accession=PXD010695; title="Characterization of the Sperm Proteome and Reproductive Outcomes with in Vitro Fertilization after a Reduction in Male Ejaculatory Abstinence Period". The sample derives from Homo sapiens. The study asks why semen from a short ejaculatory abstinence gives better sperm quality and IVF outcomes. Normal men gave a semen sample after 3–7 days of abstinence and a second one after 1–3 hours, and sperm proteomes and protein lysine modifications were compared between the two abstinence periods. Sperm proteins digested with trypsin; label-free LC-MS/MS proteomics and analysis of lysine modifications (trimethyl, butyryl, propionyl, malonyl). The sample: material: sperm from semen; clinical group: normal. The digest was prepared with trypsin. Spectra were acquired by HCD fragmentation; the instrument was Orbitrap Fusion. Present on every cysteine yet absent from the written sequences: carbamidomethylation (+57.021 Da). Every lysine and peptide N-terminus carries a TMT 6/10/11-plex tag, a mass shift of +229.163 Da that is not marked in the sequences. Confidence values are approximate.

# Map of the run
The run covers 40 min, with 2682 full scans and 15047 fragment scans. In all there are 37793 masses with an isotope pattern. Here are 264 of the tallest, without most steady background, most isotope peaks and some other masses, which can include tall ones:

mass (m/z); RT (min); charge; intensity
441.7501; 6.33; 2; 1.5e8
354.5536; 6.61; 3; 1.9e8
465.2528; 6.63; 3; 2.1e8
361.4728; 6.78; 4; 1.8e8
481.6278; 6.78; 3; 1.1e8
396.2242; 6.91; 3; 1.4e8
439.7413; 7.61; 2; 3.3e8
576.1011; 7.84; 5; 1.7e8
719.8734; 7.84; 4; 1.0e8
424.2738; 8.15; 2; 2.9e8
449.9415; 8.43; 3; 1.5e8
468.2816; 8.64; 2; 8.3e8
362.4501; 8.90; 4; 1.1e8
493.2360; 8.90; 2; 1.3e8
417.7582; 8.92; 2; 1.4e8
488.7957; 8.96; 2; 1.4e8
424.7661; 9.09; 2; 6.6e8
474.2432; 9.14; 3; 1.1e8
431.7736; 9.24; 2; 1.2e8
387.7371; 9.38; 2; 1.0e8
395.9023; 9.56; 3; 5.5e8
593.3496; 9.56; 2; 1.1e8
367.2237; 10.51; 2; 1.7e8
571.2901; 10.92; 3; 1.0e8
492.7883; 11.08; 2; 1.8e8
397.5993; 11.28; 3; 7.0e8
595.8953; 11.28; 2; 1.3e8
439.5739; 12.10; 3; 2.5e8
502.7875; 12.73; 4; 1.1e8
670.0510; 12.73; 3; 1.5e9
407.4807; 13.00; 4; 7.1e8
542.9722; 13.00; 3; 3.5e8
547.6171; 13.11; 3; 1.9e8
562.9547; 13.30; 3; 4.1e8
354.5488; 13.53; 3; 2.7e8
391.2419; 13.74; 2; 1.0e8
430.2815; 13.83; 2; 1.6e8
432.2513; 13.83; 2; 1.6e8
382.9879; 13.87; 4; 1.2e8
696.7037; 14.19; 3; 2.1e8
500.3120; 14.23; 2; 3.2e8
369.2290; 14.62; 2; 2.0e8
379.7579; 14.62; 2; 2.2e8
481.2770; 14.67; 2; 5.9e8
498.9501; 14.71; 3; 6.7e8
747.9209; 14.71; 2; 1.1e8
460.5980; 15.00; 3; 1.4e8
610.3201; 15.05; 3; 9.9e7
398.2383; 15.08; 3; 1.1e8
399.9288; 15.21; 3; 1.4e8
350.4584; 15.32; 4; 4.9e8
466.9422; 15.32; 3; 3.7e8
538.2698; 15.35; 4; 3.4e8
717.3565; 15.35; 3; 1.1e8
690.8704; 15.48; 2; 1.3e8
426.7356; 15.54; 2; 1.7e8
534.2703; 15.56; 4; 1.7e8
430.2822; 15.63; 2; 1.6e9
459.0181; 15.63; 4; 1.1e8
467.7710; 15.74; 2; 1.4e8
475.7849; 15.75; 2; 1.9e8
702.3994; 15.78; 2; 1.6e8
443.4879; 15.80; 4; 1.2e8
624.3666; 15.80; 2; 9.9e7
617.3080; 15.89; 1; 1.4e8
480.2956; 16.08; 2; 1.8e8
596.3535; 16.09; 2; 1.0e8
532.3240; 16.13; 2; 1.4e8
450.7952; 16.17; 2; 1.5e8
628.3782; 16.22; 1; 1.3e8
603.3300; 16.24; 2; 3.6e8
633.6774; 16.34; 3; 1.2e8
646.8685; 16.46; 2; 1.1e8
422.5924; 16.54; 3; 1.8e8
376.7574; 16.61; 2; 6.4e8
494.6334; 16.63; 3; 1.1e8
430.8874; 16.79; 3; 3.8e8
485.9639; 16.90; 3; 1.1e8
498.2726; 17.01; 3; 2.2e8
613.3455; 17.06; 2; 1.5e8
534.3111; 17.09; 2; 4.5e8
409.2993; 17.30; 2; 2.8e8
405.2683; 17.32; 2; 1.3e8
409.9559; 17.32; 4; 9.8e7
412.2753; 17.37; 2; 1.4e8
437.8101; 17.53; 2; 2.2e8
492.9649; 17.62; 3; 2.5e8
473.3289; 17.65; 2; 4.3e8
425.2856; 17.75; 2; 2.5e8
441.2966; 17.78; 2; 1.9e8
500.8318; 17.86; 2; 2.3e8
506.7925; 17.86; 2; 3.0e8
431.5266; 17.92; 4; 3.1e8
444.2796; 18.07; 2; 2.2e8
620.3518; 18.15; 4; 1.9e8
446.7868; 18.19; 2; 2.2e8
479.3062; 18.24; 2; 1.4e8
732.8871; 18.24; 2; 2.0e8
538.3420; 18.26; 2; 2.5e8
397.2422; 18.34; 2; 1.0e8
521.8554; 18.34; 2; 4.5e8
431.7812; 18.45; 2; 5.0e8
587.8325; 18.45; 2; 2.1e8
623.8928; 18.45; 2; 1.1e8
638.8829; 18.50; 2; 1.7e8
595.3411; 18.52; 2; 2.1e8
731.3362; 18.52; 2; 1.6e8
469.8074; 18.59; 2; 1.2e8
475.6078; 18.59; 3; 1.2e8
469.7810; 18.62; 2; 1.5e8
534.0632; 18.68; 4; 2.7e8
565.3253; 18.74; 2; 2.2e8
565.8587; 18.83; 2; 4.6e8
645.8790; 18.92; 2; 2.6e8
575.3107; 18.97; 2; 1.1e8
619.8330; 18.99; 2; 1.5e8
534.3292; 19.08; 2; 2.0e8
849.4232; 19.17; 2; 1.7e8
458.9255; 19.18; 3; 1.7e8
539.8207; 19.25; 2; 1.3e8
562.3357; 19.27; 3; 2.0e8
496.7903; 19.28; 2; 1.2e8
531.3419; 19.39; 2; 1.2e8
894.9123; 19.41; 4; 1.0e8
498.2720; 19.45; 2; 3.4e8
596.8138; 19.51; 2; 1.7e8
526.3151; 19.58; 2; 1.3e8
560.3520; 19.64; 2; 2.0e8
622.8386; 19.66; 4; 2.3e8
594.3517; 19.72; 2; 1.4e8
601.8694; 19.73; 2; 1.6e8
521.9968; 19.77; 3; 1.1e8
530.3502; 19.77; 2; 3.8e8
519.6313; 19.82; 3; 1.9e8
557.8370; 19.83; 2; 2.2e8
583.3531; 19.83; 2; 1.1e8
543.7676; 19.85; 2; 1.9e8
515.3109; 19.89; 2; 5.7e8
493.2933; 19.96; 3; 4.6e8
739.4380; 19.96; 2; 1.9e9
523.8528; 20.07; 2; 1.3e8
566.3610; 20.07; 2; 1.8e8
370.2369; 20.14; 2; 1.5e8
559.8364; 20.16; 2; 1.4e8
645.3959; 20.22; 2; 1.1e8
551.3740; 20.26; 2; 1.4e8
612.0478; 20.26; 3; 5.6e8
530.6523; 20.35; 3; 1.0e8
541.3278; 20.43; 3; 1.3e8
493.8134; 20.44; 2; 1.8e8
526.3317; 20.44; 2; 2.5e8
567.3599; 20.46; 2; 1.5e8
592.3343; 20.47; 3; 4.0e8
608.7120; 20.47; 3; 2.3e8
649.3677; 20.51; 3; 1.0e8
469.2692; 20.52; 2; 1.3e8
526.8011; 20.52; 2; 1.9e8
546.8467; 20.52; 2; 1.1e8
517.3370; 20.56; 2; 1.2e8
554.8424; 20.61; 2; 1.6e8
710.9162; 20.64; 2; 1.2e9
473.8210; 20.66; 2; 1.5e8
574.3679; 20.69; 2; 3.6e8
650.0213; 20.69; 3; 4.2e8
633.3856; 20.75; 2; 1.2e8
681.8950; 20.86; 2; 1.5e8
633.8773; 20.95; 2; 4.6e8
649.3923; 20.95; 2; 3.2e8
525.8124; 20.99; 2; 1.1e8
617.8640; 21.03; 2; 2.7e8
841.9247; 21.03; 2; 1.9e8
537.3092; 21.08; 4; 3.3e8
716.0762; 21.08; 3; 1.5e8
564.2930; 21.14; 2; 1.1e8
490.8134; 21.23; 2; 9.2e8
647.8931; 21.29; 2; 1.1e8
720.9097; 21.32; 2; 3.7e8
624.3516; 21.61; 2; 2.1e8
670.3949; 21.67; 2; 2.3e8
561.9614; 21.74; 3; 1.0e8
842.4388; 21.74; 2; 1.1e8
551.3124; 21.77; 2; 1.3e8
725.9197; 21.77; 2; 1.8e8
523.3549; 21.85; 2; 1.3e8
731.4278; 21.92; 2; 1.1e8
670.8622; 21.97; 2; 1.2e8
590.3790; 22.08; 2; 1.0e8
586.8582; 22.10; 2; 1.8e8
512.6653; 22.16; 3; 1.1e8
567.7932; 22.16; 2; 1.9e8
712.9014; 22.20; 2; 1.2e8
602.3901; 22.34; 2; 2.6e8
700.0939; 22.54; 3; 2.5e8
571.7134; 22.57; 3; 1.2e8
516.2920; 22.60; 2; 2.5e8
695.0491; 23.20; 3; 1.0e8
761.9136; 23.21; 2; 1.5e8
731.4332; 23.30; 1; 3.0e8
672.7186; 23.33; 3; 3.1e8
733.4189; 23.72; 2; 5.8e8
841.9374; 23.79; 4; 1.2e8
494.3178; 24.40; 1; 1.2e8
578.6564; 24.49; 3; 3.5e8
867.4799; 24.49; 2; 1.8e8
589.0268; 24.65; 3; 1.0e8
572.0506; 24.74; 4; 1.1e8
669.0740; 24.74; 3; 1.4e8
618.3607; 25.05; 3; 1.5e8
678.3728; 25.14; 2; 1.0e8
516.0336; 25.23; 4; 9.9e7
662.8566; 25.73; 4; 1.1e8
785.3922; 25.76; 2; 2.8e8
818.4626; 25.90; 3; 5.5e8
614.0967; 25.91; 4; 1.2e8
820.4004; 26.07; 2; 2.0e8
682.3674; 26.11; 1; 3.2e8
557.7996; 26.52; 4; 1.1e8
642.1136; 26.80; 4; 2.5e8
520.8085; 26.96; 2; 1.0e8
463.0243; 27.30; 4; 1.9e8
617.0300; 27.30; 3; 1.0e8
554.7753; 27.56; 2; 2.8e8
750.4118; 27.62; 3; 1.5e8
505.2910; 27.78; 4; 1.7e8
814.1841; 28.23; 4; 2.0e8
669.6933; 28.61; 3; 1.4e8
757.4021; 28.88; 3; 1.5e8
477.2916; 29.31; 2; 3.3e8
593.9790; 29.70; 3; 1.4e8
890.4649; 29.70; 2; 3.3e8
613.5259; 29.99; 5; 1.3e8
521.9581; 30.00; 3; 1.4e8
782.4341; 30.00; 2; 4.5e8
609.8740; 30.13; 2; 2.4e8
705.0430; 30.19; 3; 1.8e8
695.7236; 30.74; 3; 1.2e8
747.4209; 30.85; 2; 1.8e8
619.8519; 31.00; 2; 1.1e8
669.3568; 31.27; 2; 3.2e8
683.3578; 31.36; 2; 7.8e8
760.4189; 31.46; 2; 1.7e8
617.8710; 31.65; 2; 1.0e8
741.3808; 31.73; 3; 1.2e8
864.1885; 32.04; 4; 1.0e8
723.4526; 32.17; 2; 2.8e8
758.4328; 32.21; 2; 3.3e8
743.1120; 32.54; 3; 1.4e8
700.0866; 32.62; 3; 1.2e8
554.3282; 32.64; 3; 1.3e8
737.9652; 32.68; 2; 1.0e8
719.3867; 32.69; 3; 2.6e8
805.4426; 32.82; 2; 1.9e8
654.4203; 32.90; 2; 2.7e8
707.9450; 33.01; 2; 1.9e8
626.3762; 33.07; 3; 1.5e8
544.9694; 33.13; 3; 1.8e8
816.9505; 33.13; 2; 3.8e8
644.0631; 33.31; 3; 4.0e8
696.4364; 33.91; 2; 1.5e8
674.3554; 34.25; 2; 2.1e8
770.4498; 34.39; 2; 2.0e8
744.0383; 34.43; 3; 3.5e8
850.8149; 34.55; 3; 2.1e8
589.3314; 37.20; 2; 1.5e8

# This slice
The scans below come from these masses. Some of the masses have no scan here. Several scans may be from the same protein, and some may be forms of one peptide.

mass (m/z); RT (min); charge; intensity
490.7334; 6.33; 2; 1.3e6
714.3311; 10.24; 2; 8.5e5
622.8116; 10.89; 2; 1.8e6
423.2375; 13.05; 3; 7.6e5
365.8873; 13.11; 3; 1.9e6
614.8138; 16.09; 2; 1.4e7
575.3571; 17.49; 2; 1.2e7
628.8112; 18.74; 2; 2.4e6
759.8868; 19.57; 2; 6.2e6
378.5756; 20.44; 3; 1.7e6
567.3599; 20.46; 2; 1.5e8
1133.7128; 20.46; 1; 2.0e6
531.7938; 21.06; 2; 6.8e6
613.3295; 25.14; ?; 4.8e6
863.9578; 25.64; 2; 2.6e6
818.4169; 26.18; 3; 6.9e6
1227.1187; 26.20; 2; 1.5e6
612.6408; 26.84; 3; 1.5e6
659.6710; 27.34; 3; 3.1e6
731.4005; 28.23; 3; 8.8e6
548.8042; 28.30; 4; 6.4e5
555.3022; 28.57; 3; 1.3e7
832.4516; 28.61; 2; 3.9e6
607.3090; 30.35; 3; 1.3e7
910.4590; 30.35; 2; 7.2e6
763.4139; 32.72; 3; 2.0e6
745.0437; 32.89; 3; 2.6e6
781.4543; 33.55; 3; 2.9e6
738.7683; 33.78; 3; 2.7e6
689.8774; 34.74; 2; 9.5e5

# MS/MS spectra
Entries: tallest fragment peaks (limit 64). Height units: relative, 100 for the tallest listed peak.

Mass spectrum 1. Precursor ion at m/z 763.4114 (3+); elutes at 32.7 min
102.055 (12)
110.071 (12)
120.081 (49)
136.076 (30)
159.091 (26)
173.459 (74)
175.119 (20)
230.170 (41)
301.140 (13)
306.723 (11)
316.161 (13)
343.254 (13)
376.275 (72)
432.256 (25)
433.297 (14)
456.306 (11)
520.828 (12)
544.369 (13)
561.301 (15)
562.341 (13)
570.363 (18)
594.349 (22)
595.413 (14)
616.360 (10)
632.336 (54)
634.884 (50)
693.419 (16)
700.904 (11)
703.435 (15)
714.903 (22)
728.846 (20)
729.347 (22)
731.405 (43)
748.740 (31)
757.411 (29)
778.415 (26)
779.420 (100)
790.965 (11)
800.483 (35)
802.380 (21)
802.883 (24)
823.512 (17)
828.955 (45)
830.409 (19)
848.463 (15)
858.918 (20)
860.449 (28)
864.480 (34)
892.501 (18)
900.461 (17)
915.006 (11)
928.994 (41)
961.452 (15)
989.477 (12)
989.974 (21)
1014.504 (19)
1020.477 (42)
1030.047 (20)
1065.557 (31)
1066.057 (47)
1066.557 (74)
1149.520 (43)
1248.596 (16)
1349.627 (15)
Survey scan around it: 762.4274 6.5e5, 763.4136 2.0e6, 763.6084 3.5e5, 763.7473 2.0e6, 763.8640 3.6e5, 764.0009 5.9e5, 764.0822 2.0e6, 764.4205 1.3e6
Best candidate: LIRPMVTVECEVAEVTGR, probable, 90%
From: Sialidase-3 (NEU3, Q9UQ49)
Matched peaks: 102.055 [Imm-E]; 175.119 [y1]; 230.170 [whole tag]; 306.723 [b3++]; 316.161 [y3-NH3]; 343.254 [b1]; 432.256 [y4]; 520.828 [b7++]; 561.301 [y5]; 570.363 [b8++]; 595.413 [b3-NH3]; 632.336 [y6]; 634.884 [b9++]; 714.903 [b10++]; 731.405 [y7]; 757.411 [p-H2O+++]; 779.420 [b11++]; 823.512 [b5-NH3]; 828.955 [b12++]; 860.449 [y8]; 864.480 [b13++]; 928.994 [b14++]; 1020.477 [y9]; 1149.520 [y10]; 1248.596 [y11]; 1349.627 [y12]

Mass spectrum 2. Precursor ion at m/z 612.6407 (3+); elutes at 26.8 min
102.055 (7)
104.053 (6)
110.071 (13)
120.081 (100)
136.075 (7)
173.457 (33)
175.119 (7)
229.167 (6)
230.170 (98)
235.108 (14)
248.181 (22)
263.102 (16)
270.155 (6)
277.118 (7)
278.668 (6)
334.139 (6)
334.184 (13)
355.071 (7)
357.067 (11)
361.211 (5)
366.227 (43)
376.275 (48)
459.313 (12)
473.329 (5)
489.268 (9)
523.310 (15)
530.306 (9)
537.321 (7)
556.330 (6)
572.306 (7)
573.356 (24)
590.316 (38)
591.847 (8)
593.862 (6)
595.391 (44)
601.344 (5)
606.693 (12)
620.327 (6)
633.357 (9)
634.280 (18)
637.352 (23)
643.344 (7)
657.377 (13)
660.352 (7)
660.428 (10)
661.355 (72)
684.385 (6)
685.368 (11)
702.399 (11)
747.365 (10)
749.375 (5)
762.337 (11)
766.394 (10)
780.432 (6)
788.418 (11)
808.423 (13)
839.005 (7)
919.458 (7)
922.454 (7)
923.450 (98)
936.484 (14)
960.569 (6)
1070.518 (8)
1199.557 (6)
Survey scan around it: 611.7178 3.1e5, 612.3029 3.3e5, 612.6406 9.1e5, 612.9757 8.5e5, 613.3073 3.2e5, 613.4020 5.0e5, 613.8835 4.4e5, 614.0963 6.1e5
Best candidate: MAGTAFDFENM[Oxidation]K, confident, 99%
From: Rab GDP dissociation inhibitor alpha (GDI1, P31150)
Matched peaks: 102.055 [Imm-E]; 104.053 [Imm-M]; 120.081 [Imm-F]; 230.170 [whole tag]; 235.108 [internal-FD-CO]; 263.102 [internal-FD]; 277.118 [internal-FE]; 334.139 [internal-AFD]; 361.211 [b1]; 376.275 [y1]; 459.313 [y2-CH4SO]; 489.268 [b3]; 523.310 [y2]; 572.306 [b4-H2O]; 573.356 [y3-CH4SO]; 590.316 [b4]; 620.327 [y3-NH3]; 633.357 [a5]; 637.352 [y3]; 643.344 [b5-H2O]; 661.355 [b5]; 702.399 [y4-CH4SO]; 749.375 [y4-NH3]; 766.394 [y4]; 780.432 [a6]; 808.423 [b6]; 923.450 [b7]; 1070.518 [b8]; 1199.557 [b9]

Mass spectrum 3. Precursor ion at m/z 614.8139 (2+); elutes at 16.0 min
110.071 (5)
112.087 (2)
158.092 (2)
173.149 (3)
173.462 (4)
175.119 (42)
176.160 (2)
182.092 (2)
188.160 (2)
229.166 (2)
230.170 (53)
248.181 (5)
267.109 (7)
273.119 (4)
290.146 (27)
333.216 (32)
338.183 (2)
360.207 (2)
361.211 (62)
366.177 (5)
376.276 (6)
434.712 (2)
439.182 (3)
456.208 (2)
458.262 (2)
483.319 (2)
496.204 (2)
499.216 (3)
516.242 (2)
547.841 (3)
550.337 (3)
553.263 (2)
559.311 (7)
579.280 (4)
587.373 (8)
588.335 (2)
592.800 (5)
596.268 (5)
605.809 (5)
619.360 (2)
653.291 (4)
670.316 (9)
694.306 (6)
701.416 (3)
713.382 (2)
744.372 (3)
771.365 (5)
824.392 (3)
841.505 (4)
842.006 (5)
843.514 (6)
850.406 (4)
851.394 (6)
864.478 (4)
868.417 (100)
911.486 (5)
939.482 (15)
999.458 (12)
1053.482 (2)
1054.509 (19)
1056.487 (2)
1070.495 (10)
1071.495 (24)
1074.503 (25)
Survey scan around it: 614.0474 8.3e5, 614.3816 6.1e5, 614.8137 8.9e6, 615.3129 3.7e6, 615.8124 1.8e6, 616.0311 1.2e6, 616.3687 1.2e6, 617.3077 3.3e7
Best candidate: MPTGPPEDR, confident, 99%
From: Aspartate-rich protein 1 (DRICH1, Q6PGQ1)
Matched peaks: 112.087 [Imm-R-NH3]; 158.092 [y1-NH3]; 175.119 [y1]; 230.170 [whole tag]; 273.119 [y2-NH3]; 290.146 [y2]; 333.216 [a1]; 361.211 [b1]; 434.712 [y8++]; 439.182 [internal-PPED]; 458.262 [b2]; 499.216 [y4-NH3]; 516.242 [y4]; 559.311 [b3]; 579.280 [internal-PTGPPE]; 596.268 [y5-NH3]; 605.809 [p-H2O++]; 653.291 [y6-NH3]; 670.316 [y6]; 713.382 [b5]; 771.365 [y7]; 850.406 [y8-H2O]; 851.394 [y8-NH3]; 868.417 [y8]; 911.486 [a7]; 939.482 [b7]; 1054.509 [b8]

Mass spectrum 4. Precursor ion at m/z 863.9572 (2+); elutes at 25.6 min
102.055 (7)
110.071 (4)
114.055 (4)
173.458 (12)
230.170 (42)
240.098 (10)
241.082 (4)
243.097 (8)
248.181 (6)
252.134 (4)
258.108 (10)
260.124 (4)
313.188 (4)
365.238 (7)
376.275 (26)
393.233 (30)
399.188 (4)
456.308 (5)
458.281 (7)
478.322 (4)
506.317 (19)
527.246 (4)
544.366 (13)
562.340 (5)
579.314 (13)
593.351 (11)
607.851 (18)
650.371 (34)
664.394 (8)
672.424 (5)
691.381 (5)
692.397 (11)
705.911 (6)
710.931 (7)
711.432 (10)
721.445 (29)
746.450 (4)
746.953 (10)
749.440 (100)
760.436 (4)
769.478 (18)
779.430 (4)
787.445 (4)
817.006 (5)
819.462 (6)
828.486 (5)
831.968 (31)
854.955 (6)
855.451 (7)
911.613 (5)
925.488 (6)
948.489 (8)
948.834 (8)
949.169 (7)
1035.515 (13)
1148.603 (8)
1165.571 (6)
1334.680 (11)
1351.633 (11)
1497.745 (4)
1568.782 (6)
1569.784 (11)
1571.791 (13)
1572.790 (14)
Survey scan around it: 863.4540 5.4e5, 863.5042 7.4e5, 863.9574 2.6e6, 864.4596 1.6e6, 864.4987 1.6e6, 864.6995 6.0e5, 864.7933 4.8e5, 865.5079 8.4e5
Best candidate: YWLSQEEADK, confident, 99%
From: Sperm microtubule inner protein 6 (SPMIP6, Q8NCR6)
Matched peaks: 102.055 [Imm-E]; 230.170 [whole tag]; 365.238 [a1]; 376.275 [y1]; 393.233 [b1]; 562.340 [y3]; 579.314 [b2]; 691.381 [y4]; 692.397 [b3]; 779.430 [b4]; 854.955 [p-H2O++]; 855.451 [p-NH3++]; 948.489 [y6]; 1035.515 [y7]; 1148.603 [y8]; 1165.571 [b7]; 1334.680 [y9]; 1351.633 [b9]

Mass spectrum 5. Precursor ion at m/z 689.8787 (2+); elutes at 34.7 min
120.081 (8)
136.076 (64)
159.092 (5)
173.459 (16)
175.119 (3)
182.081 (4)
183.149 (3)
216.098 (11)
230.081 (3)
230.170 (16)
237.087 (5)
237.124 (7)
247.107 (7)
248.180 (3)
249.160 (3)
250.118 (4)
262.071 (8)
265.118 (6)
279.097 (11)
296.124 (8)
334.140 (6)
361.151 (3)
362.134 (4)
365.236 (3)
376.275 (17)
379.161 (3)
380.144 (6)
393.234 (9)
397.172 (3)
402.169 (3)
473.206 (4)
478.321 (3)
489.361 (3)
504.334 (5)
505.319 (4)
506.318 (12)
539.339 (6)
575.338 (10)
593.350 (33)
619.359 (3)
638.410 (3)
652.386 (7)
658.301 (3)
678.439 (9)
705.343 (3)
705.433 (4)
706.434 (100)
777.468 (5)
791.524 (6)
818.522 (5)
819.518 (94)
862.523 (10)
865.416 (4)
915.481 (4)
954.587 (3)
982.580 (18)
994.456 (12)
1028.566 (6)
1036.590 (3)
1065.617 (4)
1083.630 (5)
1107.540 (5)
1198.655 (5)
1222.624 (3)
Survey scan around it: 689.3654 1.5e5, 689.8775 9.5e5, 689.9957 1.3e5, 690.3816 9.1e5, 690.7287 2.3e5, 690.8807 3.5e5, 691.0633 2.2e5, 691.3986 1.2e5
Best candidate: YISLIYTNY, confident, 99%
From: Glutathione S-transferase P (GSTP1, P09211)
Matched peaks: 136.076 [Imm-Y]; 182.081 [y1]; 216.098 [internal-TN]; 230.170 [whole tag]; 237.124 [internal-YT-CO]; 247.107 [internal-YT-H2O]; 265.118 [internal-YT]; 279.097 [y2-NH3]; 296.124 [y2]; 365.236 [a1]; 379.161 [y3-H2O]; 380.144 [y3-NH3]; 393.234 [b1]; 397.172 [y3]; 478.321 [a2]; 506.318 [b2]; 575.338 [b3-H2O]; 593.350 [b3]; 678.439 [a4]; 706.434 [b4]; 791.524 [a5]; 819.518 [b5]; 954.587 [a6]; 982.580 [b6]; 1065.617 [b7-H2O]; 1083.630 [b7]

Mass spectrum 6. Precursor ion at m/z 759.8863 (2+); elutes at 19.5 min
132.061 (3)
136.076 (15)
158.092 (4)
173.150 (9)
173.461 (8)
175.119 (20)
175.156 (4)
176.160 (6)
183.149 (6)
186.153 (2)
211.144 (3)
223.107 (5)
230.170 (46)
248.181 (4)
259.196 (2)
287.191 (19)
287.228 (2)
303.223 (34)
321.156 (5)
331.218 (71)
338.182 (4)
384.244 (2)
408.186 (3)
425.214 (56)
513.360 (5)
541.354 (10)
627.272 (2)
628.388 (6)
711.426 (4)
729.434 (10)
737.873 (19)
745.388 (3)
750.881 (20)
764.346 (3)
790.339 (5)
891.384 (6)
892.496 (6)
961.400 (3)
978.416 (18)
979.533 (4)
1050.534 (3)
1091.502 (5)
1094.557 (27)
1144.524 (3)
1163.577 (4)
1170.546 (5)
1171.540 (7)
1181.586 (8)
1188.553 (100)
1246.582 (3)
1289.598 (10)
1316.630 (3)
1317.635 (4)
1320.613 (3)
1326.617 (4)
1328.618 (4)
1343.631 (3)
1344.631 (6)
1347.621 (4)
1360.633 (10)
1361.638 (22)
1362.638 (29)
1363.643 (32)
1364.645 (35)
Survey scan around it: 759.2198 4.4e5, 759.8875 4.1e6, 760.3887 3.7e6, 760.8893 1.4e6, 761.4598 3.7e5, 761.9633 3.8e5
Best candidate: TPISTYSDSYR, confident, 99%
From: Sperm microtubule inner protein 6 (SPMIP6, Q8NCR6)
Matched peaks: 136.076 [Imm-Y]; 158.092 [y1-NH3]; 175.119 [y1]; 183.149 [internal-PI-CO]; 211.144 [internal-PI]; 230.170 [whole tag]; 303.223 [a1]; 321.156 [y2-NH3]; 331.218 [b1]; 338.182 [y2]; 408.186 [y3-NH3]; 425.214 [y3]; 513.360 [a3]; 541.354 [b3]; 627.272 [y5]; 628.388 [b4]; 711.426 [b5-H2O]; 729.434 [b5]; 750.881 [p-H2O++]; 790.339 [y6]; 891.384 [y7]; 892.496 [b6]; 978.416 [y8]; 979.533 [b7]; 1091.502 [y9]; 1094.557 [b8]; 1163.577 [b9-H2O]; 1170.546 [y10-H2O]; 1181.586 [b9]; 1188.553 [y10]

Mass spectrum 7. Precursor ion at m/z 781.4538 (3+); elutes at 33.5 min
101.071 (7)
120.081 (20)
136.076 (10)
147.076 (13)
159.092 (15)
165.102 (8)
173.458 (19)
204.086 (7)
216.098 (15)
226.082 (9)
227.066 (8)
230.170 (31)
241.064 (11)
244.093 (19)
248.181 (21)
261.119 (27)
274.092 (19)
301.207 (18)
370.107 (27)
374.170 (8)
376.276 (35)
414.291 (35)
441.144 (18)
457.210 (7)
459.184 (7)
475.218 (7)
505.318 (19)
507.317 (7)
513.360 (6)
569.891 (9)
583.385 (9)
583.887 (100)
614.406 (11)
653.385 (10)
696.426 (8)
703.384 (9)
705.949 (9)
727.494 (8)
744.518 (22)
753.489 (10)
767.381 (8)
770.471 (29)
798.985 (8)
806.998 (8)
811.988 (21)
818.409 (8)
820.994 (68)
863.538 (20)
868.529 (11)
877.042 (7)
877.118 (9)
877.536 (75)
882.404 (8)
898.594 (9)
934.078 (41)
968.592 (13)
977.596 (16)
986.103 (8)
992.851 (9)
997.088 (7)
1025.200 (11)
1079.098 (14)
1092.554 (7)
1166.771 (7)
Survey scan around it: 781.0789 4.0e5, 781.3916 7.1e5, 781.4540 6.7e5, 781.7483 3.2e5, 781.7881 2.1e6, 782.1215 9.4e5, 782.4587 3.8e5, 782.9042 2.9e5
Best candidate: ALPGQLKPFETLLSQNQ, confident, 99%
From: Glutathione S-transferase P (GSTP1, P09211)
Matched peaks: 101.071 [Imm-Q]; 120.081 [Imm-F]; 147.076 [y1]; 216.098 [internal-SQ]; 230.170 [whole tag]; 244.093 [y2-NH3]; 261.119 [y2]; 301.207 [b1]; 374.170 [internal-PFE]; 414.291 [b2]; 459.184 [y4-NH3]; 475.218 [internal-PFET]; 583.887 [b7++]; 696.426 [b5]; 705.949 [b9++]; 770.471 [b10++]; 811.988 [b11-H2O++]; 820.994 [b11++]; 868.529 [b12-H2O++]; 877.536 [b12++]; 934.078 [b13++]; 968.592 [b14-H2O++]; 977.596 [b14++]; 1166.771 [b7]

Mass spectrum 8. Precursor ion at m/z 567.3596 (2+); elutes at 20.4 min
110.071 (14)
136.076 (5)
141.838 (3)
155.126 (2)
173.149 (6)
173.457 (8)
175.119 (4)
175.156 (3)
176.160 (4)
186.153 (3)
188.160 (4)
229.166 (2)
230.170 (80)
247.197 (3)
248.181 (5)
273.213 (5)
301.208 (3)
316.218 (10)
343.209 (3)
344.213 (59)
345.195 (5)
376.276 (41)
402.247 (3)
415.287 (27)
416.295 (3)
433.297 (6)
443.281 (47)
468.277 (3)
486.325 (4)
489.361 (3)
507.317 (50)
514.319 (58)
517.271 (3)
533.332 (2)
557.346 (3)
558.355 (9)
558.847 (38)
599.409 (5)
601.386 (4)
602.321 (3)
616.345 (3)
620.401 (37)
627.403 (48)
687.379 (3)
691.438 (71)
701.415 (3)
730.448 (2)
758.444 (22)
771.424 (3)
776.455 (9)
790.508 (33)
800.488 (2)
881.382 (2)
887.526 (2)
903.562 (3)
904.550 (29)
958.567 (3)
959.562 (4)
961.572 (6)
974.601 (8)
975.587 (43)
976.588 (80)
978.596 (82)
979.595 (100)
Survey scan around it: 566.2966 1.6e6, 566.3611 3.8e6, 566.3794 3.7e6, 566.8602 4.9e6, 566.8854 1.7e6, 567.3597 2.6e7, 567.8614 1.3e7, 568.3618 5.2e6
Best candidate: AAAALMK, probable, 85%
From: Inactive rhomboid protein 1 (RHBDF1, Q96CC6)
Matched peaks: 230.170 [whole tag]; 273.213 [a1]; 301.208 [b1]; 376.276 [y1]; 415.287 [a3]; 443.281 [b3]; 486.325 [a4]; 507.317 [y2]; 514.319 [b4]; 558.355 [p-H2O++]; 558.847 [p-NH3++]; 599.409 [a5]; 620.401 [y3]; 627.403 [b5]; 691.438 [y4]; 730.448 [a6]; 758.444 [b6]

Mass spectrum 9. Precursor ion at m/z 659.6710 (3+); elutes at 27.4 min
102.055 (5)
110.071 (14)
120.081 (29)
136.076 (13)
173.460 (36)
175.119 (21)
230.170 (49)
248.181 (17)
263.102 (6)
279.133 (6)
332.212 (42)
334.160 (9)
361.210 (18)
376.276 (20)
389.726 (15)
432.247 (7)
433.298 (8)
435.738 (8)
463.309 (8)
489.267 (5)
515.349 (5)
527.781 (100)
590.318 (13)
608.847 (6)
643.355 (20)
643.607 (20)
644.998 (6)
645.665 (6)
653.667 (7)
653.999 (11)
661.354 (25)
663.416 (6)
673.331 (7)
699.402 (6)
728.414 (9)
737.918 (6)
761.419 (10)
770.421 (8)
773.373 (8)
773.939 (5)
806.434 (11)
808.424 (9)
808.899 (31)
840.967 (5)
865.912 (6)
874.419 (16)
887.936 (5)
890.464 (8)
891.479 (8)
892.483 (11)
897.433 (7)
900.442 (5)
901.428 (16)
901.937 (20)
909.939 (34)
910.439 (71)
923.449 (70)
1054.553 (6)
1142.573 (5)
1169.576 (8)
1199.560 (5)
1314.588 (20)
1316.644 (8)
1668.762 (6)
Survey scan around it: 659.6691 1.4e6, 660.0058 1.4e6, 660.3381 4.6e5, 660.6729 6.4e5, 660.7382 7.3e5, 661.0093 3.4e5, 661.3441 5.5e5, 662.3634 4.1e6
Relative to scan 2, this peptide measures about 141.09 Da heavier. The peaks in common include scan 2's b1, b3, b4, b5, b6, b7 and b9.
Best candidate: MAGTAFDFEN[Deamidated]MKR, confident, 99%
From: Rab GDP dissociation inhibitor alpha (GDI1, P31150)
Matched peaks: 102.055 [Imm-E]; 120.081 [Imm-F]; 175.119 [y1]; 230.170 [whole tag]; 263.102 [internal-FD]; 332.212 [y3++]; 361.210 [b1]; 389.726 [y4++]; 432.247 [b2]; 489.267 [b3]; 515.349 [y2-NH3]; 527.781 [y6++]; 590.318 [b4]; 653.667 [p-H2O+++]; 653.999 [p-NH3+++]; 661.354 [b5]; 663.416 [y3]; 761.419 [y4-NH3]; 808.424 [b6]; 808.899 [y12++]; 890.464 [y5-NH3]; 923.449 [b7]; 1054.553 [y6]; 1169.576 [y7]; 1199.560 [b9]; 1314.588 [b10]; 1316.644 [y8]

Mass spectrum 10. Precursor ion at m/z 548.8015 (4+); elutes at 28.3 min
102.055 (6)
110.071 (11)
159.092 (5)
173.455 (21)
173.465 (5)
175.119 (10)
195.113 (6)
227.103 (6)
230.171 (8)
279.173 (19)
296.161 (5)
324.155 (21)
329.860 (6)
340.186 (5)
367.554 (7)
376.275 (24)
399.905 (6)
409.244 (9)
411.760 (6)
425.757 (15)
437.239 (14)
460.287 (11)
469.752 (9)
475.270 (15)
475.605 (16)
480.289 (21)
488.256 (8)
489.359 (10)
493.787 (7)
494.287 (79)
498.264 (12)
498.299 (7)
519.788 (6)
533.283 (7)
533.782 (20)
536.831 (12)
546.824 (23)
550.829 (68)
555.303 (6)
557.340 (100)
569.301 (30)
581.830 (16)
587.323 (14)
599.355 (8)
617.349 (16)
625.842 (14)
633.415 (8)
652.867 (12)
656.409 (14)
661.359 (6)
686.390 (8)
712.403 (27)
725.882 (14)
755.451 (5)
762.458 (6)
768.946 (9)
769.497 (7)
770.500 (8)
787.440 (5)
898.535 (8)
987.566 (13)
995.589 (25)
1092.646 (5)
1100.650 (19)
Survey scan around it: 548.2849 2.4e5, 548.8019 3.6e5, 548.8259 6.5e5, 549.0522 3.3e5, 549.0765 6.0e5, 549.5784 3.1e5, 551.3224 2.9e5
Best candidate: EEVVTVETWQEGSLK, probable, 90%
From: Glutathione S-transferase P (GSTP1, P09211)
Matched peaks: 102.055 [Imm-E]; 159.092 [Imm-W]; 230.171 [whole tag]; 376.275 [y1]; 488.256 [b2]; 489.359 [y2]; 587.323 [b3]; 633.415 [y4]; 686.390 [b4]; 762.458 [y5]; 787.440 [b5]

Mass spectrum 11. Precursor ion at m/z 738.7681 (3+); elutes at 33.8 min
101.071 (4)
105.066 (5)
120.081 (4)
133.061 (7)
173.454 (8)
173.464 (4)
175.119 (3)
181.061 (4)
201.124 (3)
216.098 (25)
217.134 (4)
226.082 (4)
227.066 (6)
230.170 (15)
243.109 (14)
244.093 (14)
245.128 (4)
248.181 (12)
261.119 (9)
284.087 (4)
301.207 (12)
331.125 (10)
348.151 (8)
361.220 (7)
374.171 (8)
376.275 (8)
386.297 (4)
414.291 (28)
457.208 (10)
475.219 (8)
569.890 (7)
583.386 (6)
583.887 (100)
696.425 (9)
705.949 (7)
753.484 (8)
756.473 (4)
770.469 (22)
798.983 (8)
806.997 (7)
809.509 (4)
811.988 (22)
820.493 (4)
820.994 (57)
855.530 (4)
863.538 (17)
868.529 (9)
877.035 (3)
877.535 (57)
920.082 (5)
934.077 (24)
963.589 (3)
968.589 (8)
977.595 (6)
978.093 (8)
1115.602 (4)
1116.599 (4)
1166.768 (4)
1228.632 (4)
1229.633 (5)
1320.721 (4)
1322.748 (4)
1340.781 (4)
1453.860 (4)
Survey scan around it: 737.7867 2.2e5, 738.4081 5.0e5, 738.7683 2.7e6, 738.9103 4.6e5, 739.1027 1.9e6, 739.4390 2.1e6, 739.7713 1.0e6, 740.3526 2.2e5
Relative to scan 7, this peptide measures about 128.06 Da lighter. Shared peaks include scan 7's b7, b7++, b9++, b10++, b11++, b12++, b13++ and b14++. Shifted by that mass: scan 7's y2 to 133.061 (y1 here).
Best candidate: ALPGQLKPFETLLSQN, confident, 99%
From: Glutathione S-transferase P (GSTP1, P09211)
Matched peaks: 101.071 [Imm-Q]; 120.081 [Imm-F]; 133.061 [y1]; 201.124 [internal-LS]; 216.098 [internal-SQ]; 217.134 [internal-PF-CO]; 230.170 [whole tag]; 243.109 [y2-H2O]; 244.093 [y2-NH3]; 245.128 [internal-PF]; 261.119 [y2]; 301.207 [b1]; 331.125 [y3-NH3]; 348.151 [y3]; 374.171 [internal-PFE]; 386.297 [a2]; 414.291 [b2]; 475.219 [internal-PFET]; 583.887 [b7++]; 696.425 [b5]; 705.949 [b9++]; 753.484 [internal-PGQLK]; 770.469 [b10++]; 809.509 [b6]; 811.988 [b11-H2O++]; 820.994 [b11++]; 868.529 [b12-H2O++]; 877.535 [b12++]; 934.077 [b13++]; 968.589 [b14-H2O++]; 977.595 [b14++]; 978.093 [b14++ isotope]; 1166.768 [b7]

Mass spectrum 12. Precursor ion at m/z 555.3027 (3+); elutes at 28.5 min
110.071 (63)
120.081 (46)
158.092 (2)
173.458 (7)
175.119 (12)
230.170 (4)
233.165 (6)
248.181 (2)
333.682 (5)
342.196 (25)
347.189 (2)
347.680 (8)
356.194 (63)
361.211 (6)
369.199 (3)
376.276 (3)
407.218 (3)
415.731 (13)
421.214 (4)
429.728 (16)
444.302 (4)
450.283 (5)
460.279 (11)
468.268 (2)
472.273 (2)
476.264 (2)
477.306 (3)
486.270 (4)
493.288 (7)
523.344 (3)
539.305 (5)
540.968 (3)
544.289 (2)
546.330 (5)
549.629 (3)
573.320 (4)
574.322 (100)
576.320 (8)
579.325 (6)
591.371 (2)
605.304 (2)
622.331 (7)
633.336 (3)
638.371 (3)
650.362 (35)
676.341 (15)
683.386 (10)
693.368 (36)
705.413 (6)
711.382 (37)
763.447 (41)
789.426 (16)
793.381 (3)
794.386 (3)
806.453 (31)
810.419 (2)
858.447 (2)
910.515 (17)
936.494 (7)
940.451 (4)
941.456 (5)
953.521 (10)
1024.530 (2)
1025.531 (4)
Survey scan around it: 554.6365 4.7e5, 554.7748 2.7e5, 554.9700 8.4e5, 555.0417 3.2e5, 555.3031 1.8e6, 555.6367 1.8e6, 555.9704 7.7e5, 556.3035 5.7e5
Best candidate: TIFNFGDVAVGHR picked at isotope +2, probable, 90%
From: Cilia- and flagella-associated protein 74 (CFAP74, Q9C0B2)
Matched peaks: 110.071 [Imm-H]; 120.081 [Imm-F]; 158.092 [y1-NH3]; 175.119 [y1]; 230.170 [whole tag]; 369.199 [y3]; 444.302 [b2]; 468.268 [y4]; 539.305 [y5]; 591.371 [b3]; 638.371 [y6]; 705.413 [b4]; 810.419 [y8]; 1024.530 [b7]; 1025.531 [b7 isotope]

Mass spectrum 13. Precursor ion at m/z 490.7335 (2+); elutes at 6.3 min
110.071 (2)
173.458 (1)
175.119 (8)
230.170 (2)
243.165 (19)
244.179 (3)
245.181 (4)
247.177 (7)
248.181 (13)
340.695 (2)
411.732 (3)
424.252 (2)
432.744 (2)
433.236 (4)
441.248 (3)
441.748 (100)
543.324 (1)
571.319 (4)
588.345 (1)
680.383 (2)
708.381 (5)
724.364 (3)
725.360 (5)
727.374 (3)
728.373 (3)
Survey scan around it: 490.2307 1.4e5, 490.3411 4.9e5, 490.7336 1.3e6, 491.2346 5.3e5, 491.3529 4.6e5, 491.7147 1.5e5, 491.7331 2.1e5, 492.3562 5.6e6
Best candidate: no confident match

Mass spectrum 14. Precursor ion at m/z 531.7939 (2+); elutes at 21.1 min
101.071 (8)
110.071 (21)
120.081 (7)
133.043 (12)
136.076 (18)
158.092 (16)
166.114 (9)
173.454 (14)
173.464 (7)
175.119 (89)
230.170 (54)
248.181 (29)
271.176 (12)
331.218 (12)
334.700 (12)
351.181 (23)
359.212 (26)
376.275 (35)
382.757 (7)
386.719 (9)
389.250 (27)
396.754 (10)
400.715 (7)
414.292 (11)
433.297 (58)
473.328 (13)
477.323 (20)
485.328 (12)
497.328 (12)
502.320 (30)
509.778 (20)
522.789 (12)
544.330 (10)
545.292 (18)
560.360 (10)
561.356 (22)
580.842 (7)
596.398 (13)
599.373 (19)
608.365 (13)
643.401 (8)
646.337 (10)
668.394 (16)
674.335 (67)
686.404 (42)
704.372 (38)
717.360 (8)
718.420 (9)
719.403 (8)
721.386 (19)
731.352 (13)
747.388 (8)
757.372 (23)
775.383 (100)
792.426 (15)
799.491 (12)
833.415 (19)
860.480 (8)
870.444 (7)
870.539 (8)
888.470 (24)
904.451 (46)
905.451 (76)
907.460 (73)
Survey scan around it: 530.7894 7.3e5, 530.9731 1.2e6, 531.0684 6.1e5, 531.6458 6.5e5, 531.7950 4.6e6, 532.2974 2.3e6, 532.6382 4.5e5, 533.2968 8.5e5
Best candidate: no reliable match

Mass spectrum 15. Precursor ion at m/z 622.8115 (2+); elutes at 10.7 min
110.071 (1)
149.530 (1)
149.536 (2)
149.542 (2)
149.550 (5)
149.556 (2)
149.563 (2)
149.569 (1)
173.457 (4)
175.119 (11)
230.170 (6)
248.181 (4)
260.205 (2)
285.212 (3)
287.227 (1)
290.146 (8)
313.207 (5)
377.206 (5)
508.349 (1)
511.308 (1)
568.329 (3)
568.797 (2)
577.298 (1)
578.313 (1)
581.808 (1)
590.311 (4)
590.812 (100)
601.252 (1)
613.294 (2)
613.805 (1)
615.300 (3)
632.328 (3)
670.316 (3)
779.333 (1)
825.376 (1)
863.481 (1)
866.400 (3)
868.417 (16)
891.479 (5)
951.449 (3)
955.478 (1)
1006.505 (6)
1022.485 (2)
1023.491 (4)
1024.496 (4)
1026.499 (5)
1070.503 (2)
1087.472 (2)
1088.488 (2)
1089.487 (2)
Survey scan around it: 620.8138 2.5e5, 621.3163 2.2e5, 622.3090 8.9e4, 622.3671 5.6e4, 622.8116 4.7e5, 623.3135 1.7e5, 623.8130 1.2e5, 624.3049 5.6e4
Compared with scan 3, this peptide measures about 16.00 Da heavier. Shared peaks include that scan's y1, y2, y6 and y8. Moved by the same mass: that scan's b1 to 377.206, b7 to 955.478, b8 to 1070.503.
Best candidate: M[Oxidation]PTGPPEDR, confident, 99%
From: Aspartate-rich protein 1 (DRICH1, Q6PGQ1)
Matched peaks: 175.119 [y1]; 230.170 [whole tag]; 290.146 [y2]; 377.206 [b1]; 511.308 [b3-CH4SO]; 568.329 [b4-CH4SO]; 590.812 [p-CH4SO++]; 613.294 [y5]; 613.805 [p-H2O++]; 632.328 [b4]; 670.316 [y6]; 868.417 [y8]; 891.479 [b7-CH4SO]; 955.478 [b7]; 1006.505 [b8-CH4SO]; 1070.503 [b8]

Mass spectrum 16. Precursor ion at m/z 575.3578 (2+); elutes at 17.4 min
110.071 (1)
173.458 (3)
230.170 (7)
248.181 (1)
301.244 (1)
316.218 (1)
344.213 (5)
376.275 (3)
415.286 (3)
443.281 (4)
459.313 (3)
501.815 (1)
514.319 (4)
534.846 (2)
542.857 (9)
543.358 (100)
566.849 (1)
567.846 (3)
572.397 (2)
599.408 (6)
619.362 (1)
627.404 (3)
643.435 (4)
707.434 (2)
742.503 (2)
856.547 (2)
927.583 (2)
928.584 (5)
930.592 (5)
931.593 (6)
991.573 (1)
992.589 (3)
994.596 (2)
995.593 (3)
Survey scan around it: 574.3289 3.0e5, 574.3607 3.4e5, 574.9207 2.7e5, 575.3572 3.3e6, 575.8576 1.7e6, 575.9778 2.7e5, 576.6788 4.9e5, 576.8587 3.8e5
Compared with scan 8, this peptide measures about 16.00 Da heavier. Shared peaks include that scan's b3, b4, b5 and y1. Shifted by that mass: that scan's y4 to 707.434.
Best candidate: AAAALM[Oxidation]K, probable, 90%
From: Inactive rhomboid protein 1 (RHBDF1, Q96CC6)
Matched peaks: 230.170 [whole tag]; 376.275 [y1]; 415.286 [a3]; 443.281 [b3]; 459.313 [y2-CH4SO]; 514.319 [b4]; 543.358 [p-CH4SO++]; 566.849 [p-NH3++]; 572.397 [y3-CH4SO]; 599.408 [a5]; 619.362 [y3-NH3]; 627.404 [b5]; 643.435 [y4-CH4SO]; 707.434 [y4]

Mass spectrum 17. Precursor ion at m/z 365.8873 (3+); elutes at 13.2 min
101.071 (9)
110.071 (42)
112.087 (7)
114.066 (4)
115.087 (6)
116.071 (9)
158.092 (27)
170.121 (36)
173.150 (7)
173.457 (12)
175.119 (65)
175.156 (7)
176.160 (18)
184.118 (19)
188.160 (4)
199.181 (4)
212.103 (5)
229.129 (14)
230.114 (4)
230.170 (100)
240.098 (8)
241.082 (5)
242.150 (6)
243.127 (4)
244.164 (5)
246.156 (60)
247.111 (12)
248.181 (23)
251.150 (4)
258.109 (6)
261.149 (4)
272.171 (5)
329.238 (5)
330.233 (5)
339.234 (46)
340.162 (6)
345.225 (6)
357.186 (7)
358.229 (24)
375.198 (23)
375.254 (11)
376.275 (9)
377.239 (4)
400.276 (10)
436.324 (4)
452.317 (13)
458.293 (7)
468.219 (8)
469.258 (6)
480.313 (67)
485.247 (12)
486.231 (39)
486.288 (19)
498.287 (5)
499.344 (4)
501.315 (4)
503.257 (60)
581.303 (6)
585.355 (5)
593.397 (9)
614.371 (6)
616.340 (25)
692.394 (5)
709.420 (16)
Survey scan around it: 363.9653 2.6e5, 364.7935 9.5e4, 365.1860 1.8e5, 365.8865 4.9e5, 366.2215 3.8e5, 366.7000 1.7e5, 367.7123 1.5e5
Best candidate: HLLQEAR, confident, 99%
From: Protein transport protein Sec16A (SEC16A, O15027)
Matched peaks: 101.071 [Imm-Q]; 110.071 [Imm-H]; 112.087 [Imm-R-NH3]; 158.092 [y1-NH3]; 175.119 [y1]; 184.118 [b1++]; 229.129 [y2-NH3]; 230.114 [internal-QE-CO]; 230.170 [whole tag]; 240.098 [internal-QE-H2O]; 242.150 [internal-LQ]; 243.127 [y4-H2O++]; 246.156 [y2]; 258.109 [internal-QE]; 339.234 [a1]; 357.186 [y3-H2O]; 375.198 [y3]; 452.317 [a2]; 480.313 [b2]; 485.247 [y4-H2O]; 486.231 [y4-NH3]; 503.257 [y4]; 593.397 [b3]; 616.340 [y5]

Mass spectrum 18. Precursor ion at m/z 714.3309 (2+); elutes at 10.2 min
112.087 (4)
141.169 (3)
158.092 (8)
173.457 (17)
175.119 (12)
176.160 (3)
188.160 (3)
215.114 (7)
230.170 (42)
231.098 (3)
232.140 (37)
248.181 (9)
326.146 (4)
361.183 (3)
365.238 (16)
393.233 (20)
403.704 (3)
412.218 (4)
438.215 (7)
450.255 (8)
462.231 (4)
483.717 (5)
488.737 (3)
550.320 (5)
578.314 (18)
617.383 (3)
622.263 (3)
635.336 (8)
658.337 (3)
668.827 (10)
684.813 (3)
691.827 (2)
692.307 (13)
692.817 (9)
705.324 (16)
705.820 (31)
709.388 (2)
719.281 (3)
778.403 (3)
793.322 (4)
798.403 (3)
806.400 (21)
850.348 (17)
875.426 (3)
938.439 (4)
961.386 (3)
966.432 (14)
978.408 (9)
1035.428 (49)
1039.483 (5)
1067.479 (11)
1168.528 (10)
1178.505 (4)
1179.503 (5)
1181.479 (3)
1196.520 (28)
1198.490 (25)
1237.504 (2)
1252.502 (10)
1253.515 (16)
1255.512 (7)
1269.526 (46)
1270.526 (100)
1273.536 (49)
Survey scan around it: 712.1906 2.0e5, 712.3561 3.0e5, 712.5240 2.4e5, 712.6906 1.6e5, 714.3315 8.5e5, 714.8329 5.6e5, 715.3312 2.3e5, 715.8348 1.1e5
Best candidate: YGQGGNCTEGR, confident, 99%
From: Secernin-3 (SCRN3, Q0VDG4)
Matched peaks: 112.087 [Imm-R-NH3]; 158.092 [y1-NH3]; 175.119 [y1]; 215.114 [y2-NH3]; 230.170 [whole tag]; 231.098 [internal-TE]; 232.140 [y2]; 361.183 [y3]; 365.238 [a1]; 393.233 [b1]; 450.255 [b2]; 462.231 [y4]; 550.320 [a3]; 578.314 [b3]; 622.263 [y5]; 635.336 [b4]; 705.324 [p-H2O++]; 705.820 [p-NH3++]; 719.281 [y6-NH3]; 778.403 [a6]; 793.322 [y7]; 806.400 [b6]; 850.348 [y8]; 938.439 [a7]; 961.386 [y9-NH3]; 966.432 [b7]; 978.408 [y9]; 1035.428 [y10]; 1039.483 [a8]; 1067.479 [b8]; 1168.528 [a9]; 1178.505 [b9-H2O]; 1179.503 [b9-NH3]; 1196.520 [b9]

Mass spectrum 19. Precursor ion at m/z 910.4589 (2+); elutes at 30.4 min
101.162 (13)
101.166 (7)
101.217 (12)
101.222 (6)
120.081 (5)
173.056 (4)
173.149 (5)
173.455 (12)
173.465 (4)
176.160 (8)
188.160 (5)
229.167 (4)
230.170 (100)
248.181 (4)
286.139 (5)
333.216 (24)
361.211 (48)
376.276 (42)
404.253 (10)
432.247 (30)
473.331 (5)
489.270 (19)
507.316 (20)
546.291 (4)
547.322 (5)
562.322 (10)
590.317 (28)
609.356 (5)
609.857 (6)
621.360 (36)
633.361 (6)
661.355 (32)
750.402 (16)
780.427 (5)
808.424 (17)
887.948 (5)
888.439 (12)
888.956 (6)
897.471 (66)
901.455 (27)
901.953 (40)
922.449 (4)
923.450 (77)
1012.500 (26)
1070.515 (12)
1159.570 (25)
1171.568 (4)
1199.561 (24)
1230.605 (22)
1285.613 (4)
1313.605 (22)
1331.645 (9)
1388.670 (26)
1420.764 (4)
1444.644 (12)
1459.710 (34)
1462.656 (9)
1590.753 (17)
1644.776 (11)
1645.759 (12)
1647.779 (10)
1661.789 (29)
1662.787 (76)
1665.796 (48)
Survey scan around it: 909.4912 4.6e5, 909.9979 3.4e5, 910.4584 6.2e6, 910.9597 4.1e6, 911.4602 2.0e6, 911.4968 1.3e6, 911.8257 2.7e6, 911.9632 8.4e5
Relative to scan 2, this peptide measures about 16.00 Da lighter. Shared peaks include scan 2's b3, b4, b5, b6, b7, b8, b9 and y1. Moved by the same mass: that scan's y2 to 507.316, y3 to 621.360, y4 to 750.402.
Best candidate: MAGTAFDFENMK, confident, 99%
From: Rab GDP dissociation inhibitor alpha (GDI1, P31150)
Matched peaks: 120.081 [Imm-F]; 230.170 [whole tag]; 333.216 [a1]; 361.211 [b1]; 376.276 [y1]; 404.253 [a2]; 432.247 [b2]; 489.270 [b3]; 507.316 [y2]; 562.322 [a4]; 590.317 [b4]; 621.360 [y3]; 633.361 [a5]; 661.355 [b5]; 750.402 [y4]; 780.427 [a6]; 808.424 [b6]; 897.471 [y5]; 901.455 [p-H2O++]; 901.953 [p-NH3++]; 923.450 [b7]; 1012.500 [y6]; 1070.515 [b8]; 1159.570 [y7]; 1171.568 [a9]; 1199.561 [b9]; 1230.605 [y8]; 1285.613 [a10]; 1313.605 [b10]; 1331.645 [y9]; 1388.670 [y10]; 1444.644 [b11]; 1459.710 [y11]

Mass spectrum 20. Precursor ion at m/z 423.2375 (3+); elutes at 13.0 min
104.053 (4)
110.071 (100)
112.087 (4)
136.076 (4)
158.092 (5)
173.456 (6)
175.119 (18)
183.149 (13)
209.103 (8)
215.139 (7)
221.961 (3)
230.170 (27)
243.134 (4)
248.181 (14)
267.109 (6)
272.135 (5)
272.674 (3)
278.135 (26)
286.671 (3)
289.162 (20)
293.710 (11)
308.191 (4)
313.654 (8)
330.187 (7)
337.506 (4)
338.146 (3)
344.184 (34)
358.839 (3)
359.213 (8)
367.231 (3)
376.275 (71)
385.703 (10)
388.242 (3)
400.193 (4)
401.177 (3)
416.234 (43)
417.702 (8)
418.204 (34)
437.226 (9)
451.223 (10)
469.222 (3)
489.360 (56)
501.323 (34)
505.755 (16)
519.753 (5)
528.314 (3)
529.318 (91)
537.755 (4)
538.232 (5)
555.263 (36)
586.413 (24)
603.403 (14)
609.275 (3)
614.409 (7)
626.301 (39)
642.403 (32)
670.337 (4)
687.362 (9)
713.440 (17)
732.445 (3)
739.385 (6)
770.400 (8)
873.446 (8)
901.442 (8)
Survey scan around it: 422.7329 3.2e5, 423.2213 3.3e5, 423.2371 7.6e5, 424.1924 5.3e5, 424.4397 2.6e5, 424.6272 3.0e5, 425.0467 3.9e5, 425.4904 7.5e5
Best candidate: EGLIAHENR, confident, 99%
From: Very large A-kinase anchor protein (CRYBG3, Q68DQ2)
Matched peaks: 110.071 [Imm-H]; 112.087 [Imm-R-NH3]; 158.092 [y1-NH3]; 175.119 [y1]; 209.103 [internal-AH]; 230.170 [whole tag]; 267.109 [internal-HE]; 272.135 [y2-NH3]; 278.135 [y4++]; 289.162 [y2]; 313.654 [y5++]; 338.146 [internal-AHE]; 359.213 [b1]; 388.242 [a2]; 400.193 [y3-H2O]; 401.177 [y3-NH3]; 416.234 [b2]; 418.204 [y3]; 501.323 [a3]; 529.318 [b3]; 538.232 [y4-NH3]; 555.263 [y4]; 609.275 [y5-NH3]; 614.409 [a4]; 626.301 [y5]; 642.403 [b4]; 713.440 [b5]; 739.385 [y6]

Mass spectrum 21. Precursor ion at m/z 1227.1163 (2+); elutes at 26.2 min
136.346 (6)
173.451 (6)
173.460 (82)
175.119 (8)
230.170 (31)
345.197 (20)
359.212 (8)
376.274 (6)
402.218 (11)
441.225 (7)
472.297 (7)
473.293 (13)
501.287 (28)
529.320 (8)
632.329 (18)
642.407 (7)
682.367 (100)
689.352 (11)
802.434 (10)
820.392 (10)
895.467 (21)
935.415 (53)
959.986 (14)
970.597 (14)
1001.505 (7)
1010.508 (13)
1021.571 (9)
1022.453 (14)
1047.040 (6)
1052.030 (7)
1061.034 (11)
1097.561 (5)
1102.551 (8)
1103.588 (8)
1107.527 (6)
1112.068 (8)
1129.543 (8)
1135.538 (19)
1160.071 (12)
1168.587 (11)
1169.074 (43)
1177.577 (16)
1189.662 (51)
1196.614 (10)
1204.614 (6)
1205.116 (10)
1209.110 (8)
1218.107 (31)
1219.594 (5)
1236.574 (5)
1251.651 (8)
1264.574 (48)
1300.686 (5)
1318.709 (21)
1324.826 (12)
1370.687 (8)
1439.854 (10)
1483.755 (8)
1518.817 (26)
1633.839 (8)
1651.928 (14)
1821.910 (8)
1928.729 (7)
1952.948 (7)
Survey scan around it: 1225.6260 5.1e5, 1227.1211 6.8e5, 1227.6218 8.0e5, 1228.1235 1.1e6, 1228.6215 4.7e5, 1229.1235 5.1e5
Best candidate: DGVMGMN[Deamidated]SIEPAKETTTNV, confident, 99%
From: Solute carrier family 2, facilitated glucose transporter member 14 (SLC2A14, Q8TDB8)
Matched peaks: 230.170 [whole tag]; 345.197 [b1]; 402.218 [b2]; 473.293 [a3]; 501.287 [b3]; 632.329 [b4]; 689.352 [b5]; 820.392 [b6]; 895.467 [b13++]; 935.415 [b7]; 959.986 [b14++]; 1001.505 [b15-H2O++]; 1010.508 [b15++]; 1021.571 [y7]; 1022.453 [b8]; 1052.030 [b16-H2O++]; 1061.034 [b16++]; 1102.551 [b17-H2O++]; 1135.538 [b9]; 1160.071 [b18-NH3++]; 1168.587 [b18++]; 1189.662 [y9]; 1218.107 [p-H2O++]; 1236.574 [a10]; 1264.574 [b10]; 1300.686 [y10-H2O]; 1318.709 [y10]; 1518.817 [y12]; 1633.839 [y13]; 1821.910 [y15]; 1952.948 [y16]

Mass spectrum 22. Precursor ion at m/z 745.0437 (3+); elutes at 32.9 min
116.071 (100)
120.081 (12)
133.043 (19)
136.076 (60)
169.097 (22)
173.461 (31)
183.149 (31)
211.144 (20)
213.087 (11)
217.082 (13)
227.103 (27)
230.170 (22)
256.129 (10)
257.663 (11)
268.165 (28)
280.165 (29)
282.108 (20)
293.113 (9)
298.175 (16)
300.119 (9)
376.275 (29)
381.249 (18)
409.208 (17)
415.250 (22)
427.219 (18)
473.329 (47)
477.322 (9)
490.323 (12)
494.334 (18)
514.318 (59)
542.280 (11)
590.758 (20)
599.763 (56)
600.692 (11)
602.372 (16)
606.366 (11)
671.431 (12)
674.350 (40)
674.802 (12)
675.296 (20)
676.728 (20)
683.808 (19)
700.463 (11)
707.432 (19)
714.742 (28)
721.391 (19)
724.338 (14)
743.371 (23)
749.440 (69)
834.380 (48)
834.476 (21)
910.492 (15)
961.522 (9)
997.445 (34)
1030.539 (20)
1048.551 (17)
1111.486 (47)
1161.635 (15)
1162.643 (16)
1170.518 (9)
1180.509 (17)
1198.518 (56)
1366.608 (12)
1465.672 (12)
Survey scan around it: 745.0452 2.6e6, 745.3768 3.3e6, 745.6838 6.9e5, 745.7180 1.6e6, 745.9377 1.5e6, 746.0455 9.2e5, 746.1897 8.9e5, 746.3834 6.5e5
Best candidate: NAVCCYNSPAVILPISEP, confident, 99%
From: Sperm microtubule inner protein 6 (SPMIP6, Q8NCR6)
Matched peaks: 116.071 [y1]; 133.043 [Imm-C(cam)]; 136.076 [Imm-Y]; 227.103 [y2-H2O]; 230.170 [whole tag]; 256.129 [internal-SPA]; 268.165 [internal-PAV]; 280.165 [internal-PIS-H2O]; 298.175 [internal-PIS]; 381.249 [internal-PAVI]; 415.250 [b2]; 427.219 [y4-H2O]; 494.334 [internal-PAVIL]; 514.318 [b3]; 542.280 [y5]; 674.350 [b4]; 834.380 [b5]; 997.445 [b6]; 1111.486 [b7]; 1170.518 [a8]; 1180.509 [b8-H2O]; 1198.518 [b8]; 1366.608 [b10]; 1465.672 [b11]

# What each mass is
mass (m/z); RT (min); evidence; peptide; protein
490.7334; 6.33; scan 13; unknown; -
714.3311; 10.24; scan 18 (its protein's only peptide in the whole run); YGQGGNCTEGR; SCRN3 (rests on one peptide)
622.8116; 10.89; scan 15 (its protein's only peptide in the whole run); M[Oxidation]PTGPPEDR; DRICH1 (rests on one peptide)
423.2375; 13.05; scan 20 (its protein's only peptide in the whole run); EGLIAHENR; CRYBG3 (rests on one peptide)
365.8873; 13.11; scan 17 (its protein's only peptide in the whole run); HLLQEAR; SEC16A (rests on one peptide)
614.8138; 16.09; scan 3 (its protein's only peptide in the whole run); MPTGPPEDR; DRICH1 (rests on one peptide)
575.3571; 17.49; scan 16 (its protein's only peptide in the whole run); AAAALM[Oxidation]K; RHBDF1 (rests on one peptide)
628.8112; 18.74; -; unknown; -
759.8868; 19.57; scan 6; TPISTYSDSYR; SPMIP6
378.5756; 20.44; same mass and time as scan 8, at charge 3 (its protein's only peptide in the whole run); AAAALMK; RHBDF1 (rests on one peptide)
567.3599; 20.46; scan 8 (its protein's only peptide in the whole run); AAAALMK; RHBDF1 (rests on one peptide)
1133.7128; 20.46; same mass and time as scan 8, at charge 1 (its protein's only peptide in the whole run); AAAALMK; RHBDF1 (rests on one peptide)
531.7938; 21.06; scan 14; unknown; -
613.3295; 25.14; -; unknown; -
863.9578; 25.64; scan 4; YWLSQEEADK; SPMIP6
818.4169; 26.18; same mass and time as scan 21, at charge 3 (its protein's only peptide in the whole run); DGVMGMN[Deamidated]SIEPAKETTTNV; SLC2A14 (rests on one peptide)
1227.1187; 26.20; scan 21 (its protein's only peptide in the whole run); DGVMGMN[Deamidated]SIEPAKETTTNV; SLC2A14 (rests on one peptide)
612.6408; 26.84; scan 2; MAGTAFDFENM[Oxidation]K; GDI1
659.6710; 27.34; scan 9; MAGTAFDFEN[Deamidated]MKR; GDI1
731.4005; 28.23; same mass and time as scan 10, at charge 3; EEVVTVETWQEGSLK; GSTP1
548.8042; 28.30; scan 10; EEVVTVETWQEGSLK; GSTP1
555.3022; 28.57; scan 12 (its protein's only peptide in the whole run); TIFNFGDVAVGHR picked at isotope +2; CFAP74 (rests on one peptide)
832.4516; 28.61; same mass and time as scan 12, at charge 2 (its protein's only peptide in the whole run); TIFNFGDVAVGHR picked at isotope +2; CFAP74 (rests on one peptide)
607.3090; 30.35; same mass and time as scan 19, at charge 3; MAGTAFDFENMK; GDI1
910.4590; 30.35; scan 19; MAGTAFDFENMK; GDI1
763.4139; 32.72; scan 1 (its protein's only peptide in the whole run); LIRPMVTVECEVAEVTGR; NEU3 (rests on one peptide)
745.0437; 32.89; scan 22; NAVCCYNSPAVILPISEP; SPMIP6
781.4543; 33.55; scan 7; ALPGQLKPFETLLSQNQ; GSTP1
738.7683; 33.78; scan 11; ALPGQLKPFETLLSQN; GSTP1
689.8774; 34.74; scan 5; YISLIYTNY; GSTP1

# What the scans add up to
- Scans 2, 9 and 19: 2 peptides of Rab GDP dissociation inhibitor alpha (GDI1, P31150). These scans cover residues 424-436 of its 447 residues.
- Scans 4, 6 and 22: 3 peptides of Sperm microtubule inner protein 6 (SPMIP6, Q8NCR6). These scans cover residues 10-20, 87-96 and 245-262 of its 262 residues.
- Scans 5, 7, 10 and 11: 4 peptides of Glutathione S-transferase P (GSTP1, P09211). These scans cover residues 31-45, 104-112 and 122-138 of its 210 residues.